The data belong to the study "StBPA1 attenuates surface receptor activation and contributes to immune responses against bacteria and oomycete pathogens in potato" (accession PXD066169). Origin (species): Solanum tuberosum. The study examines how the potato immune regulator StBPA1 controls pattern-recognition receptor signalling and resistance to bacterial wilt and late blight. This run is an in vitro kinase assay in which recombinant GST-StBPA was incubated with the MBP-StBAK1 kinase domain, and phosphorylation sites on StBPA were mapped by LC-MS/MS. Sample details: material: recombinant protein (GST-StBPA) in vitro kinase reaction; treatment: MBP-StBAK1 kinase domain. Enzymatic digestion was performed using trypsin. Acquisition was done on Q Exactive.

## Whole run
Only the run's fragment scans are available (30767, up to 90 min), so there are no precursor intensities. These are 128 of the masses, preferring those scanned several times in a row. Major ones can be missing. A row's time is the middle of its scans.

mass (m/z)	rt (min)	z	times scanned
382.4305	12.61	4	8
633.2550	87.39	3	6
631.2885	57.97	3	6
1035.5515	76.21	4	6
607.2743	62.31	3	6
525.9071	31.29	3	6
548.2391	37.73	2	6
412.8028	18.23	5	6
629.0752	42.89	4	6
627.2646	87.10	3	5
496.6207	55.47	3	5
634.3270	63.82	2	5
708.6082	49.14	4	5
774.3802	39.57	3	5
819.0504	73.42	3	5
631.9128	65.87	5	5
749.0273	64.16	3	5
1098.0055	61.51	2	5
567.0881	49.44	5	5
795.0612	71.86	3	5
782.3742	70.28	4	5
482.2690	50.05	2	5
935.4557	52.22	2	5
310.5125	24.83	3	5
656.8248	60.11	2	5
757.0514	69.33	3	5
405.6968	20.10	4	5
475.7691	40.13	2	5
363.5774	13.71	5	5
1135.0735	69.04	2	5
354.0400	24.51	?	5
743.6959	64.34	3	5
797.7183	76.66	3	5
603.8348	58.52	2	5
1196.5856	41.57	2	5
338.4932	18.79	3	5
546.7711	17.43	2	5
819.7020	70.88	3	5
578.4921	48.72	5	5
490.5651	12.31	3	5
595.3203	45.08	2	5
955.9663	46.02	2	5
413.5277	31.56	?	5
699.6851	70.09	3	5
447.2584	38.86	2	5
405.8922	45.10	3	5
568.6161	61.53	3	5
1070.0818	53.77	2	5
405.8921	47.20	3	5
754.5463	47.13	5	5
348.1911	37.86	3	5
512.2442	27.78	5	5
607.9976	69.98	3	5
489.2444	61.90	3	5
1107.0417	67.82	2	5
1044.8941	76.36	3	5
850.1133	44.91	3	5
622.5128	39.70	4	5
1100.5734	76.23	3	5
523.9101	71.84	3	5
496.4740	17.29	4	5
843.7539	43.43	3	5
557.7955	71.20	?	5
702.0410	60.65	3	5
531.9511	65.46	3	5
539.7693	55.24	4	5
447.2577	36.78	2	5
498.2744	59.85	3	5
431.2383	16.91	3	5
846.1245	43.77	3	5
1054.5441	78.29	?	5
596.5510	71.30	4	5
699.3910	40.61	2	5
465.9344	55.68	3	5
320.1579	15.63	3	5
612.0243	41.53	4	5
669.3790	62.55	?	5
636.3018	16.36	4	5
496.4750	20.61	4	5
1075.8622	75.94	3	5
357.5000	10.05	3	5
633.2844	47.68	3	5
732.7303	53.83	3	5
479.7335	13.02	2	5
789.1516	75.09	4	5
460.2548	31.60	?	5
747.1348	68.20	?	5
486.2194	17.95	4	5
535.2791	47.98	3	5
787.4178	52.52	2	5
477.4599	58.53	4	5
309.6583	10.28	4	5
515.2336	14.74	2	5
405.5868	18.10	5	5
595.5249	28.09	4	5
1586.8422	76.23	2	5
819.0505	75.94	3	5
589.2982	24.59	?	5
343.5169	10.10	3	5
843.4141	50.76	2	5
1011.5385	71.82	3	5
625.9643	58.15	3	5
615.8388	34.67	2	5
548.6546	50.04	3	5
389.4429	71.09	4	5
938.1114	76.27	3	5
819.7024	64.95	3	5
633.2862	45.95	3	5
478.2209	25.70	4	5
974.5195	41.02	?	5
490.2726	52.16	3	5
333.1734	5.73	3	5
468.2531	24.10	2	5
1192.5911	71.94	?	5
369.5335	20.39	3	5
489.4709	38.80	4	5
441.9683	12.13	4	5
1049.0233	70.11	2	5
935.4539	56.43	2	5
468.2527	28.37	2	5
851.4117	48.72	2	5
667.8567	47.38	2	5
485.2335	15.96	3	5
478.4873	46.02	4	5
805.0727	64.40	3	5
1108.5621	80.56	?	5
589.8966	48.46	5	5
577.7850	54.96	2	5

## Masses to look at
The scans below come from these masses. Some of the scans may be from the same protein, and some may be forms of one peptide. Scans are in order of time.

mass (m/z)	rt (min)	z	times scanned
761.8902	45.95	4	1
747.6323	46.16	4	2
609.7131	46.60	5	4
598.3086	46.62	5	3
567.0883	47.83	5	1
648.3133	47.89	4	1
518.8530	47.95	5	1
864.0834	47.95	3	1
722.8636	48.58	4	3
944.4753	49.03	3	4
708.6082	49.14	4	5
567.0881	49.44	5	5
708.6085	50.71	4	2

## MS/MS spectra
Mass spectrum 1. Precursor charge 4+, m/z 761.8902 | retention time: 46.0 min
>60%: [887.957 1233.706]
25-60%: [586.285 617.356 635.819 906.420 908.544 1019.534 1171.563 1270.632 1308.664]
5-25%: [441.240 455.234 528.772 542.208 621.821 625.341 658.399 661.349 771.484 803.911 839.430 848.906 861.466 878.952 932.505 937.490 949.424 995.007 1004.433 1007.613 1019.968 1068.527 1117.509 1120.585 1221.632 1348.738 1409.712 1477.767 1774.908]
Peak labels: 658.399 = y5, 771.484 = y6 +L, 908.544 = y7 +H, 1007.613 = y8 +V, 1233.706 = y10 +PE, 617.356 = y10 2+, 1348.738 = y11 +D, 1477.767 = y12 +E, 803.911 = y13 2+ +E, 839.430 = y14 2+ +A, 1774.908 = y15 +P, 887.957 = y15 2+, 937.490 = y16 2+ +V, 995.007 = y17 2+ +D, 625.341 = b5, 455.234 = b7 2+ +HF, 528.772 = b8 2+ +F, 1171.563 = b9 +D, 586.285 = b9 2+, 1270.632 = b10 +V, 635.819 = b10 2+, 848.906 = b14 2+, 906.420 = b15 2+ +D, 878.952 = y15-H2O 2+, 542.208 = int(PAEED)
Putative peptide: RKPQDHFFDVPAEEDPEVHLGQLK(cam)R
Conf.: 70%
Could also be: another sequence or form, probability 30%

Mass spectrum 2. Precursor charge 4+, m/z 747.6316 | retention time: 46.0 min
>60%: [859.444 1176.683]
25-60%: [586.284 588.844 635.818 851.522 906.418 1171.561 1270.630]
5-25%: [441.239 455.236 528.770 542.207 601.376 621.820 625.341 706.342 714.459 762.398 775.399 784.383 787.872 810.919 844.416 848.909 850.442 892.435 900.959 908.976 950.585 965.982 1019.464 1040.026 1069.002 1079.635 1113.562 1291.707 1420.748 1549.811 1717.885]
Peak labels: 601.376 = y5, 714.459 = y6 +L, 851.522 = y7 +H, 950.585 = y8 +V, 1079.635 = y9 +E, 1176.683 = y10 +P, 588.844 = y10 2+, 1291.707 = y11 +D, 1420.748 = y12 +E, 775.399 = y13 2+ +E, 810.919 = y14 2+ +A, 1717.885 = y15 +P, 859.444 = y15 2+, 908.976 = y16 2+ +V, 1040.026 = y18 2+ +FD, 1113.562 = y19 2+ +F, 625.341 = b5, 762.398 = b6 +H, 455.236 = b7 2+ +F, 528.770 = b8 2+ +F, 1171.561 = b9 +D, 586.284 = b9 2+, 1270.630 = b10 +V, 635.818 = b10 2+, 784.383 = b13 2+ +PAE, 848.909 = b14 2+ +E, 906.418 = b15 2+ +D, 1019.464 = b17 2+ +PE, 1069.002 = b18 2+ +V, 850.442 = y15-H2O 2+, 892.435 = b7-NH3, 542.207 = int(PAEED)
Putative peptide: RKPQDHFFDVPAEEDPEVHLGQLKR
Conf.: 99%

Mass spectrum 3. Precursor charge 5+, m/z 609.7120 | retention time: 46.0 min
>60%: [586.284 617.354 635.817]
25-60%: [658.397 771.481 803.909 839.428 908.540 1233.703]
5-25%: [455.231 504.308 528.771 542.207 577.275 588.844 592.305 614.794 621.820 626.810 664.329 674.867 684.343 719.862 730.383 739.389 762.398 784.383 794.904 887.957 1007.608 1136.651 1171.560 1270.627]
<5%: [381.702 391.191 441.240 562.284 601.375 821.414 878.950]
Against scan 2, the neutral mass is about 57.03 Da heavier. Recurring here: scan 2's b6, b8 2+, b9, b9 2+, b10, b10 2+ and b13 2+. Moved by the same mass: scan 2's y5 to 658.397, y6 to 771.481, y7 to 908.540, y8 to 1007.608, y9 to 1136.651.
Peak labels: 601.375 = y4, 658.397 = y5 +G, 771.481 = y6 +L, 908.540 = y7 +H, 1007.608 = y8 +V, 504.308 = y8 2+, 1136.651 = y9 +E, 1233.703 = y10 +P, 617.354 = y10 2+, 674.867 = y11 2+ +D, 739.389 = y12 2+ +E, 803.909 = y13 2+ +E, 839.428 = y14 2+ +A, 887.957 = y15 2+ +P, 592.305 = y15 3+, 762.398 = b6, 381.702 = b6 2+, 528.771 = b8 2+ +FF, 1171.560 = b9 +D, 586.284 = b9 2+, 391.191 = b9 3+, 1270.627 = b10 +V, 635.817 = b10 2+, 684.343 = b11 2+ +P, 719.862 = b12 2+ +A, 784.383 = b13 2+ +E, 730.383 = y12-H2O 2+, 794.904 = y13-H2O 2+, 878.950 = y15-H2O 2+, 577.275 = b9-H2O 2+, 626.810 = b10-H2O 2+, 542.207 = int(PAEED)
Putative peptide: RKPQDHFFDVPAEEDPEVHLGQLK(cam)R
Conf.: 70%
Could also be: another sequence or form, probability 30%

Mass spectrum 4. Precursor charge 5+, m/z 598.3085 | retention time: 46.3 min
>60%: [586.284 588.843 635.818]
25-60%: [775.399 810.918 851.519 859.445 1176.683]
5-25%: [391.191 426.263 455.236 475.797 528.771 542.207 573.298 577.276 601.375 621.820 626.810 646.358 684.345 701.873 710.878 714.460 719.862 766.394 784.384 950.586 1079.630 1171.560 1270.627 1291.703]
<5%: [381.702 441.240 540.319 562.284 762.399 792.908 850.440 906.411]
Same neutral mass as scan 2, in a different charge state and at about the same time. The peaks in common include that scan's y8, y9, y10, y10 2+, y11, y13 2+, y14 2+ and y15 2+.
Peak labels: 601.375 = y5, 714.460 = y6 +L, 851.519 = y7 +H, 426.263 = y7 2+, 950.586 = y8 +V, 475.797 = y8 2+, 1079.630 = y9 +E, 540.319 = y9 2+, 1176.683 = y10 +P, 588.843 = y10 2+, 1291.703 = y11 +D, 646.358 = y11 2+, 710.878 = y12 2+ +E, 775.399 = y13 2+ +E, 810.918 = y14 2+ +A, 859.445 = y15 2+ +P, 573.298 = y15 3+, 762.399 = b6, 381.702 = b6 2+, 455.236 = b7 2+ +F, 528.771 = b8 2+ +F, 1171.560 = b9 +D, 586.284 = b9 2+, 391.191 = b9 3+, 1270.627 = b10 +V, 635.818 = b10 2+, 684.345 = b11 2+ +P, 719.862 = b12 2+ +A, 784.384 = b13 2+ +E, 906.411 = b15 2+ +ED, 701.873 = y12-H2O 2+, 766.394 = y13-H2O 2+, 850.440 = y15-H2O 2+, 577.276 = b9-H2O 2+, 626.810 = b10-H2O 2+, 542.207 = int(PAEED)
Putative peptide: RKPQDHFFDVPAEEDPEVHLGQLKR
Conf.: 99%

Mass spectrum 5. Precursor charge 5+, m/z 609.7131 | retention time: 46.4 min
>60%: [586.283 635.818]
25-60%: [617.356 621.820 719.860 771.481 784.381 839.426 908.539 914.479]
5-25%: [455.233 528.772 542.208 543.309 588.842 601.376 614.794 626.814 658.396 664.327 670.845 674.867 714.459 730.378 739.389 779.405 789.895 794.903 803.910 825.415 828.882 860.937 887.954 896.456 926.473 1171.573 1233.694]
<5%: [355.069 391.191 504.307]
Relative to scan 4, this peptide measures about 57.02 Da heavier. The peaks in common include scan 4's b7 2+, b8 2+, b9 2+, b9 3+, b10 2+, b12 2+ and b13 2+. Shifted by that mass, divided by the ion's charge: that scan's y5 to 658.396, y6 to 771.481, y7 to 908.539, y8 2+ to 504.307, y10 to 1233.694.
Peak labels: 601.376 = y4, 658.396 = y5 +G, 771.481 = y6 +L, 908.539 = y7 +H, 504.307 = y8 2+ +V, 1233.694 = y10 +PE, 617.356 = y10 2+, 674.867 = y11 2+ +D, 739.389 = y12 2+ +E, 803.910 = y13 2+ +E, 839.426 = y14 2+ +A, 887.954 = y15 2+ +P, 455.233 = b7 2+, 528.772 = b8 2+ +F, 586.283 = b9 2+ +D, 391.191 = b9 3+, 635.818 = b10 2+ +V, 719.860 = b12 2+ +PA, 784.381 = b13 2+ +E, 730.378 = y12-H2O 2+, 794.903 = y13-H2O 2+, 626.814 = b10-H2O 2+, 542.208 = int(PAEED)
Putative peptide: RKPQDHFFDVPAEEDPEVHLGQLK(cam)R
Conf.: 65%
Could also be: another sequence or form, probability 35%

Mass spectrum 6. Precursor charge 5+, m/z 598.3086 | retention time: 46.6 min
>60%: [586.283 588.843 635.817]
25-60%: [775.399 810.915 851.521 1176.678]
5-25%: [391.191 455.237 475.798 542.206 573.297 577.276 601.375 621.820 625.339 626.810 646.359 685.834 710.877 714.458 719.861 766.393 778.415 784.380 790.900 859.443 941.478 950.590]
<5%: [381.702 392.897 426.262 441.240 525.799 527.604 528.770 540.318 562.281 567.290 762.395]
The same precursor as scan 4 and at about the same time. Shared peaks include scan 4's y10, y10 2+, y11 2+, y12 2+, y13 2+, y14 2+, y15 2+ and y15 3+.
Peak labels: 601.375 = y5, 714.458 = y6 +L, 851.521 = y7 +H, 426.262 = y7 2+, 950.590 = y8 +V, 475.798 = y8 2+, 540.318 = y9 2+ +E, 1176.678 = y10 +P, 588.843 = y10 2+, 392.897 = y10 3+, 646.359 = y11 2+ +D, 710.877 = y12 2+ +E, 775.399 = y13 2+ +E, 810.915 = y14 2+ +A, 859.443 = y15 2+ +P, 573.297 = y15 3+, 625.339 = b5, 762.395 = b6 +H, 381.702 = b6 2+, 455.237 = b7 2+ +F, 528.770 = b8 2+ +F, 586.283 = b9 2+ +D, 391.191 = b9 3+, 635.817 = b10 2+ +V, 719.861 = b12 2+ +PA, 784.380 = b13 2+ +E, 766.393 = y13-H2O 2+, 577.276 = b9-H2O 2+, 626.810 = b10-H2O 2+, 542.206 = int(PAEED)
Putative peptide: RKPQDHFFDVPAEEDPEVHLGQLKR
Conf.: 99%

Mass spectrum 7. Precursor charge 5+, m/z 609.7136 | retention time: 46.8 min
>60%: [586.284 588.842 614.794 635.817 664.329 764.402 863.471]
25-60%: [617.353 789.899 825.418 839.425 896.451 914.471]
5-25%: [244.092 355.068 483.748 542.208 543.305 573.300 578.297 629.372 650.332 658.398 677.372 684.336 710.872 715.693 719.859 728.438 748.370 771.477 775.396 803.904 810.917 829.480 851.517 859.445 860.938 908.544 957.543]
Peak labels: 851.517 = y7, 588.842 = y10 2+ +PEV, 710.872 = y12 2+ +ED, 775.396 = y13 2+ +E, 810.917 = y14 2+ +A, 859.445 = y15 2+ +P, 573.300 = y15 3+, 483.748 = b7 2+, 614.794 = b9 2+ +FD, 664.329 = b10 2+ +V, 748.370 = b12 2+ +PA, 542.208 = int(PAEED)
Putative peptide: RK(cam)PQDHFFDVPAEEDPEVHLGQLKR
Conf.: 20%
Could also be: RKPQDH(cam)FFDVPAEEDPEVHLGQLKR, probability 10%; another sequence or form, probability 70%

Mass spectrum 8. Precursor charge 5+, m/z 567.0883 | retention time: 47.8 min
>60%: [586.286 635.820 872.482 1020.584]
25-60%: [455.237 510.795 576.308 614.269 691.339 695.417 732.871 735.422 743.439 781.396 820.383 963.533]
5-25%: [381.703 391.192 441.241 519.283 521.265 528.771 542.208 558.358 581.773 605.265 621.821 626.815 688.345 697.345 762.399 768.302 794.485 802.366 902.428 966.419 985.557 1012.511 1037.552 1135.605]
Against scan 2, this peptide measures about 156.09 Da lighter. Recurring here: scan 2's b6, b7 2+, b8 2+, b9 2+ and b10 2+. Shifted by that mass, divided by the ion's charge: that scan's y6 to 558.358 (y5 here), y7 to 695.417 (y6 here), y8 to 794.485 (y7 here), y10 to 1020.584 (y9 here), y10 2+ to 510.795 (y9 2+ here).
Peak labels: 558.358 = y5, 695.417 = y6 +H, 794.485 = y7 +V, 1020.584 = y9 +PE, 510.795 = y9 2+, 1135.605 = y10 +D, 697.345 = y12 2+ +EE, 732.871 = y13 2+ +A, 781.396 = y14 2+ +P, 521.265 = y14 3+, 762.399 = b6, 381.703 = b6 2+, 455.237 = b7 2+ +F, 528.771 = b8 2+ +F, 586.286 = b9 2+ +D, 391.192 = b9 3+, 635.820 = b10 2+ +V, 688.345 = y12-H2O 2+, 626.815 = b10-H2O 2+, 542.208 = int(PAEED)
Putative peptide: RKPQDHFFDVPAEEDPEVHLGQLK
Conf.: 99%

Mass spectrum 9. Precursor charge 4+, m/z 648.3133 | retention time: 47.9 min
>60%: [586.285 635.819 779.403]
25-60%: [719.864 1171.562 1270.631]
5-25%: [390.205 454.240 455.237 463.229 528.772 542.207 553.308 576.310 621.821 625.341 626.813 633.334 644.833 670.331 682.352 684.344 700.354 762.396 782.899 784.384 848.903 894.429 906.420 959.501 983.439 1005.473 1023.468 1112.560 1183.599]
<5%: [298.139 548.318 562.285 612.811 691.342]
Relative to scan 8, the neutral mass is about 241.18 Da lighter. Shared peaks include that scan's b6, b7 2+, b8 2+, b9 2+ and b10 2+. Shifted by that mass, divided by the ion's charge: that scan's y6 to 454.240 (y4 here), y7 to 553.308 (y5 here), y9 to 779.403 (y7 here), y9 2+ to 390.205 (y7 2+ here), y10 to 894.429 (y8 here).
Peak labels: 454.240 = y4, 553.308 = y5 +V, 682.352 = y6 +E, 779.403 = y7 +P, 390.205 = y7 2+, 894.429 = y8 +D, 1023.468 = y9 +E, 625.341 = b5, 762.396 = b6 +H, 455.237 = b7 2+ +F, 528.772 = b8 2+ +F, 1171.562 = b9 +D, 586.285 = b9 2+, 1270.631 = b10 +V, 635.819 = b10 2+, 684.344 = b11 2+ +P, 719.864 = b12 2+ +A, 784.384 = b13 2+ +E, 848.903 = b14 2+ +E, 906.420 = b15 2+ +D, 626.813 = b10-H2O 2+, 298.139 = int(PAE), 463.229 = int(PEVH), 542.207 = int(PAEED), 576.310 = int(PEVHL), 633.334 = int(PEVHLG)
Putative peptide: RKPQDHFFDVPAEEDPEVHLGQ
Conf.: 99%

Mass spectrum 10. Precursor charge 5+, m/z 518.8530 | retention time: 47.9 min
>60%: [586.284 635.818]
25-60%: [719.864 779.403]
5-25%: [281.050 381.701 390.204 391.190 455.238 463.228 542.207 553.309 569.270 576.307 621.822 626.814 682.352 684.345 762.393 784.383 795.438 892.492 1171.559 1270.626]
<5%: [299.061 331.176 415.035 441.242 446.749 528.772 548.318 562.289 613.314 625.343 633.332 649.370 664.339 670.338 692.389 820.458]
The same neutral mass as scan 9, at another charge and at about the same time. Shared peaks include that scan's b10 2+, b11 2+, b12 2+, b13 2+, y5, y6, y7 and y7 2+.
Peak labels: 553.309 = y5, 682.352 = y6 +E, 779.403 = y7 +P, 390.204 = y7 2+, 625.343 = b5, 762.393 = b6 +H, 381.701 = b6 2+, 455.238 = b7 2+ +F, 528.772 = b8 2+ +F, 1171.559 = b9 +D, 586.284 = b9 2+, 391.190 = b9 3+, 1270.626 = b10 +V, 635.818 = b10 2+, 684.345 = b11 2+ +P, 719.864 = b12 2+ +A, 784.383 = b13 2+ +E, 664.339 = y6-H2O, 626.814 = b10-H2O 2+, 463.228 = int(PEVH), 542.207 = int(PAEED), 633.332 = int(PEVHLG)
Putative peptide: RKPQDHFFDVPAEEDPEVHLGQ
Conf.: 99%

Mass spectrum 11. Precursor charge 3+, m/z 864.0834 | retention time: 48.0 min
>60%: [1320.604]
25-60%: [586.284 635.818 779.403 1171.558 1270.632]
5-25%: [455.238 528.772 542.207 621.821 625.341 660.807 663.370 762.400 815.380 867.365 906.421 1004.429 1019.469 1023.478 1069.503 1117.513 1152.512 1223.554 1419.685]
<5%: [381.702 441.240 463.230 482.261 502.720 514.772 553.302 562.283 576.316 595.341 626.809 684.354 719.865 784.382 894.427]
Same neutral mass as scan 10, in a different charge state and at about the same time. Recurring here: that scan's b8 2+, b9, b9 2+, b10, b10 2+, b12 2+, b13 2+ and y7.
Peak labels: 779.403 = y7, 894.427 = y8 +D, 1023.478 = y9 +E, 1152.512 = y10 +E, 1223.554 = y11 +A, 1320.604 = y12 +P, 660.807 = y12 2+, 1419.685 = y13 +V, 625.341 = b5, 762.400 = b6 +H, 381.702 = b6 2+, 455.238 = b7 2+ +F, 528.772 = b8 2+ +F, 1171.558 = b9 +D, 586.284 = b9 2+, 1270.632 = b10 +V, 635.818 = b10 2+, 719.865 = b12 2+ +PA, 784.382 = b13 2+ +E, 906.421 = b15 2+ +ED, 1019.469 = b17 2+ +PE, 626.809 = b10-H2O 2+, 463.230 = int(PEVH), 542.207 = int(PAEED), 576.316 = int(PEVHL)
Putative peptide: RKPQDHFFDVPAEEDPEVHLGQ
Conf.: 99%

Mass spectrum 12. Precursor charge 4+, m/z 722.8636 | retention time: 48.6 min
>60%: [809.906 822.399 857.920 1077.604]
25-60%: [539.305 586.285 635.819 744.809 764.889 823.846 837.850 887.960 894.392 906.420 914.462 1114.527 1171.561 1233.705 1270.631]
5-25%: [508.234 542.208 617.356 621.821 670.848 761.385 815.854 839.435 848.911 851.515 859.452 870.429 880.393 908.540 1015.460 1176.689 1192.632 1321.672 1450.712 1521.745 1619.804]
Peak labels: 851.515 = y7, 1077.604 = y9 +PE, 539.305 = y9 2+, 1192.632 = y10 +D, 1321.672 = y11 +E, 1450.712 = y12 +E, 1521.745 = y13 +A, 761.385 = y13 2+, 809.906 = y14 2+ +P, 1171.561 = b9, 586.285 = b9 2+, 1270.631 = b10 +V, 635.819 = b10 2+, 848.911 = b14 2+, 906.420 = b15 2+ +D, 542.208 = int(PAEED)
Putative peptide: RKPQDHFFDVPAEEDPEVH(cam)LGQLK
Conf.: 30%
Could also be: another sequence or form, probability 70%

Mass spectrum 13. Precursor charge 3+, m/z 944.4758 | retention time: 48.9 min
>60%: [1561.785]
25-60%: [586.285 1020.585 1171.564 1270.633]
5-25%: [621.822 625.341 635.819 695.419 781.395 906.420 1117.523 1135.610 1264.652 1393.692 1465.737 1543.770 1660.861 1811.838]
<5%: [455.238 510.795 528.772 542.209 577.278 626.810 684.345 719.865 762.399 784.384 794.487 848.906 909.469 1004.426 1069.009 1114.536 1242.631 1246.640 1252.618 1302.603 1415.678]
Same neutral mass as scan 8, at another charge. The peaks in common include that scan's b9 2+, b10 2+, y6, y7, y9, y9 2+, y10 and y14 2+.
Peak labels: 695.419 = y6, 794.487 = y7 +V, 1020.585 = y9 +PE, 510.795 = y9 2+, 1135.610 = y10 +D, 1264.652 = y11 +E, 1393.692 = y12 +E, 1561.785 = y14 +PA, 781.395 = y14 2+, 1660.861 = y15 +V, 625.341 = b5, 762.399 = b6 +H, 909.469 = b7 +F, 455.238 = b7 2+, 528.772 = b8 2+ +F, 1171.564 = b9 +D, 586.285 = b9 2+, 1270.633 = b10 +V, 635.819 = b10 2+, 684.345 = b11 2+ +P, 719.865 = b12 2+ +A, 784.384 = b13 2+ +E, 848.906 = b14 2+ +E, 1811.838 = b15 +D, 906.420 = b15 2+, 1069.009 = b18 2+ +PEV, 1246.640 = y11-H2O, 1543.770 = y14-H2O, 577.278 = b9-H2O 2+, 1252.618 = b10-H2O, 626.810 = b10-H2O 2+, 1242.631 = a10, 542.209 = int(PAEED)
Putative peptide: RKPQDHFFDVPAEEDPEVHLGQLK
Conf.: 99%

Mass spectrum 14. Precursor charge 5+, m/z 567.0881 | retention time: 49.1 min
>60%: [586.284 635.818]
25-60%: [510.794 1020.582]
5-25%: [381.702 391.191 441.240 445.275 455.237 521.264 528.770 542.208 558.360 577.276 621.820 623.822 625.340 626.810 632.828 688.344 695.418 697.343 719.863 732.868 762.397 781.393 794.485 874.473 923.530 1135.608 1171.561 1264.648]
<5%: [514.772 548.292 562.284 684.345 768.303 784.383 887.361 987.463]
Same precursor as scan 8. Recurring here: that scan's y7, y9, y9 2+, y10, y12 2+, y13 2+, y14 2+ and y14 3+.
Peak labels: 445.275 = y4, 558.360 = y5 +L, 695.418 = y6 +H, 794.485 = y7 +V, 923.530 = y8 +E, 1020.582 = y9 +P, 510.794 = y9 2+, 1135.608 = y10 +D, 1264.648 = y11 +E, 632.828 = y11 2+, 697.343 = y12 2+ +E, 732.868 = y13 2+ +A, 781.393 = y14 2+ +P, 521.264 = y14 3+, 625.340 = b5, 762.397 = b6 +H, 381.702 = b6 2+, 455.237 = b7 2+ +F, 528.770 = b8 2+ +F, 1171.561 = b9 +D, 586.284 = b9 2+, 391.191 = b9 3+, 635.818 = b10 2+ +V, 684.345 = b11 2+ +P, 719.863 = b12 2+ +A, 784.383 = b13 2+ +E, 623.822 = y11-H2O 2+, 688.344 = y12-H2O 2+, 577.276 = b9-H2O 2+, 626.810 = b10-H2O 2+, 542.208 = int(PAEED)
Putative peptide: RKPQDHFFDVPAEEDPEVHLGQLK
Conf.: 99%

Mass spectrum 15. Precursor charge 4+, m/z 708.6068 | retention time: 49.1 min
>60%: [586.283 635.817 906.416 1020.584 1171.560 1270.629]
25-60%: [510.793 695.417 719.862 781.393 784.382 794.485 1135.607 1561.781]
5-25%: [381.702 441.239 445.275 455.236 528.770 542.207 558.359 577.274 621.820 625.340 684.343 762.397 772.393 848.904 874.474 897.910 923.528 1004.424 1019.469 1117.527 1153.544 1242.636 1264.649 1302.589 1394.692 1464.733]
Same neutral mass as scan 14, at another charge and at about the same time. The peaks in common include that scan's y6, y7, y8, y9, y9 2+, y10, y11 and y14 2+.
Peak labels: 445.275 = y4, 558.359 = y5 +L, 695.417 = y6 +H, 794.485 = y7 +V, 923.528 = y8 +E, 1020.584 = y9 +P, 510.793 = y9 2+, 1135.607 = y10 +D, 1264.649 = y11 +E, 1464.733 = y13 +AE, 1561.781 = y14 +P, 781.393 = y14 2+, 625.340 = b5, 762.397 = b6 +H, 381.702 = b6 2+, 455.236 = b7 2+ +F, 528.770 = b8 2+ +F, 1171.560 = b9 +D, 586.283 = b9 2+, 1270.629 = b10 +V, 635.817 = b10 2+, 684.343 = b11 2+ +P, 719.862 = b12 2+ +A, 784.382 = b13 2+ +E, 848.904 = b14 2+ +E, 906.416 = b15 2+ +D, 1019.469 = b17 2+ +PE, 772.393 = y14-H2O 2+, 1153.544 = b9-H2O, 577.274 = b9-H2O 2+, 897.910 = b15-NH3 2+, 1242.636 = a10, 542.207 = int(PAEED)
Putative peptide: RKPQDHFFDVPAEEDPEVHLGQLK
Conf.: 99%

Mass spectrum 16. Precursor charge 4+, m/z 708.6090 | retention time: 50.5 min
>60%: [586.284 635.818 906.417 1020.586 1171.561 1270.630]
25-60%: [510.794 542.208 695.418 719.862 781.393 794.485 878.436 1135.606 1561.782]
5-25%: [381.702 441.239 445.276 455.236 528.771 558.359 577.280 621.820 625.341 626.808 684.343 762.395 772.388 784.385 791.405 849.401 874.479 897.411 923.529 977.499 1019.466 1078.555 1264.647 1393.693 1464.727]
Same neutral mass as scan 13, at another charge, but 2 min later. Recurring here: scan 13's y7, y9, y9 2+, y10, y11, y12, y14 and y14 2+.
Peak labels: 445.276 = y4, 558.359 = y5 +L, 695.418 = y6 +H, 794.485 = y7 +V, 923.529 = y8 +E, 1020.586 = y9 +P, 510.794 = y9 2+, 1135.606 = y10 +D, 1264.647 = y11 +E, 1393.693 = y12 +E, 1464.727 = y13 +A, 1561.782 = y14 +P, 781.393 = y14 2+, 625.341 = b5, 762.395 = b6 +H, 381.702 = b6 2+, 455.236 = b7 2+ +F, 528.771 = b8 2+ +F, 1171.561 = b9 +D, 586.284 = b9 2+, 1270.630 = b10 +V, 635.818 = b10 2+, 684.343 = b11 2+ +P, 719.862 = b12 2+ +A, 784.385 = b13 2+ +E, 906.417 = b15 2+ +ED, 1019.466 = b17 2+ +PE, 772.388 = y14-H2O 2+, 577.280 = b9-H2O 2+, 626.808 = b10-H2O 2+, 897.411 = b15-H2O 2+, 542.208 = int(PAEED)
Putative peptide: RKPQDHFFDVPAEEDPEVHLGQLK
Conf.: 99%

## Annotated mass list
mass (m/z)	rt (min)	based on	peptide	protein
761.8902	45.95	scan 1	RKPQDHFFDVPAEEDPEVHLGQLK(cam)R (uncertain)	SERK3A, if the peptide is right
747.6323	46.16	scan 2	RKPQDHFFDVPAEEDPEVHLGQLKR	SERK3A
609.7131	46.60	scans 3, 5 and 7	RKPQDHFFDVPAEEDPEVHLGQLK(cam)R (uncertain)	SERK3A, if the peptide is right
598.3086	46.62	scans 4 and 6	RKPQDHFFDVPAEEDPEVHLGQLKR	SERK3A
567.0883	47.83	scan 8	RKPQDHFFDVPAEEDPEVHLGQLK	SERK3A
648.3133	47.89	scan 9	RKPQDHFFDVPAEEDPEVHLGQ	SERK3A
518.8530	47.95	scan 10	RKPQDHFFDVPAEEDPEVHLGQ	SERK3A
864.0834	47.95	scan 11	RKPQDHFFDVPAEEDPEVHLGQ	SERK3A
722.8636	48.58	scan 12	RKPQDHFFDVPAEEDPEVH(cam)LGQLK (only a guess)	SERK3A, if the peptide is right
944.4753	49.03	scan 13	RKPQDHFFDVPAEEDPEVHLGQLK	SERK3A
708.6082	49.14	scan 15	RKPQDHFFDVPAEEDPEVHLGQLK	SERK3A
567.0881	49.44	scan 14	RKPQDHFFDVPAEEDPEVHLGQLK	SERK3A
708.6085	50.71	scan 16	RKPQDHFFDVPAEEDPEVHLGQLK	SERK3A

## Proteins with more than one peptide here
- Scans 2, 4, 6, 8, 9, 10, 11, 13, 14, 15 and 16: 3 peptides of non-specific serine/threonine protein kinase (SERK3A, A0A060IW76). These scans cover residues 254-278 of its 615 residues. Scans 1, 3, 5, 7 and 12 may belong here too.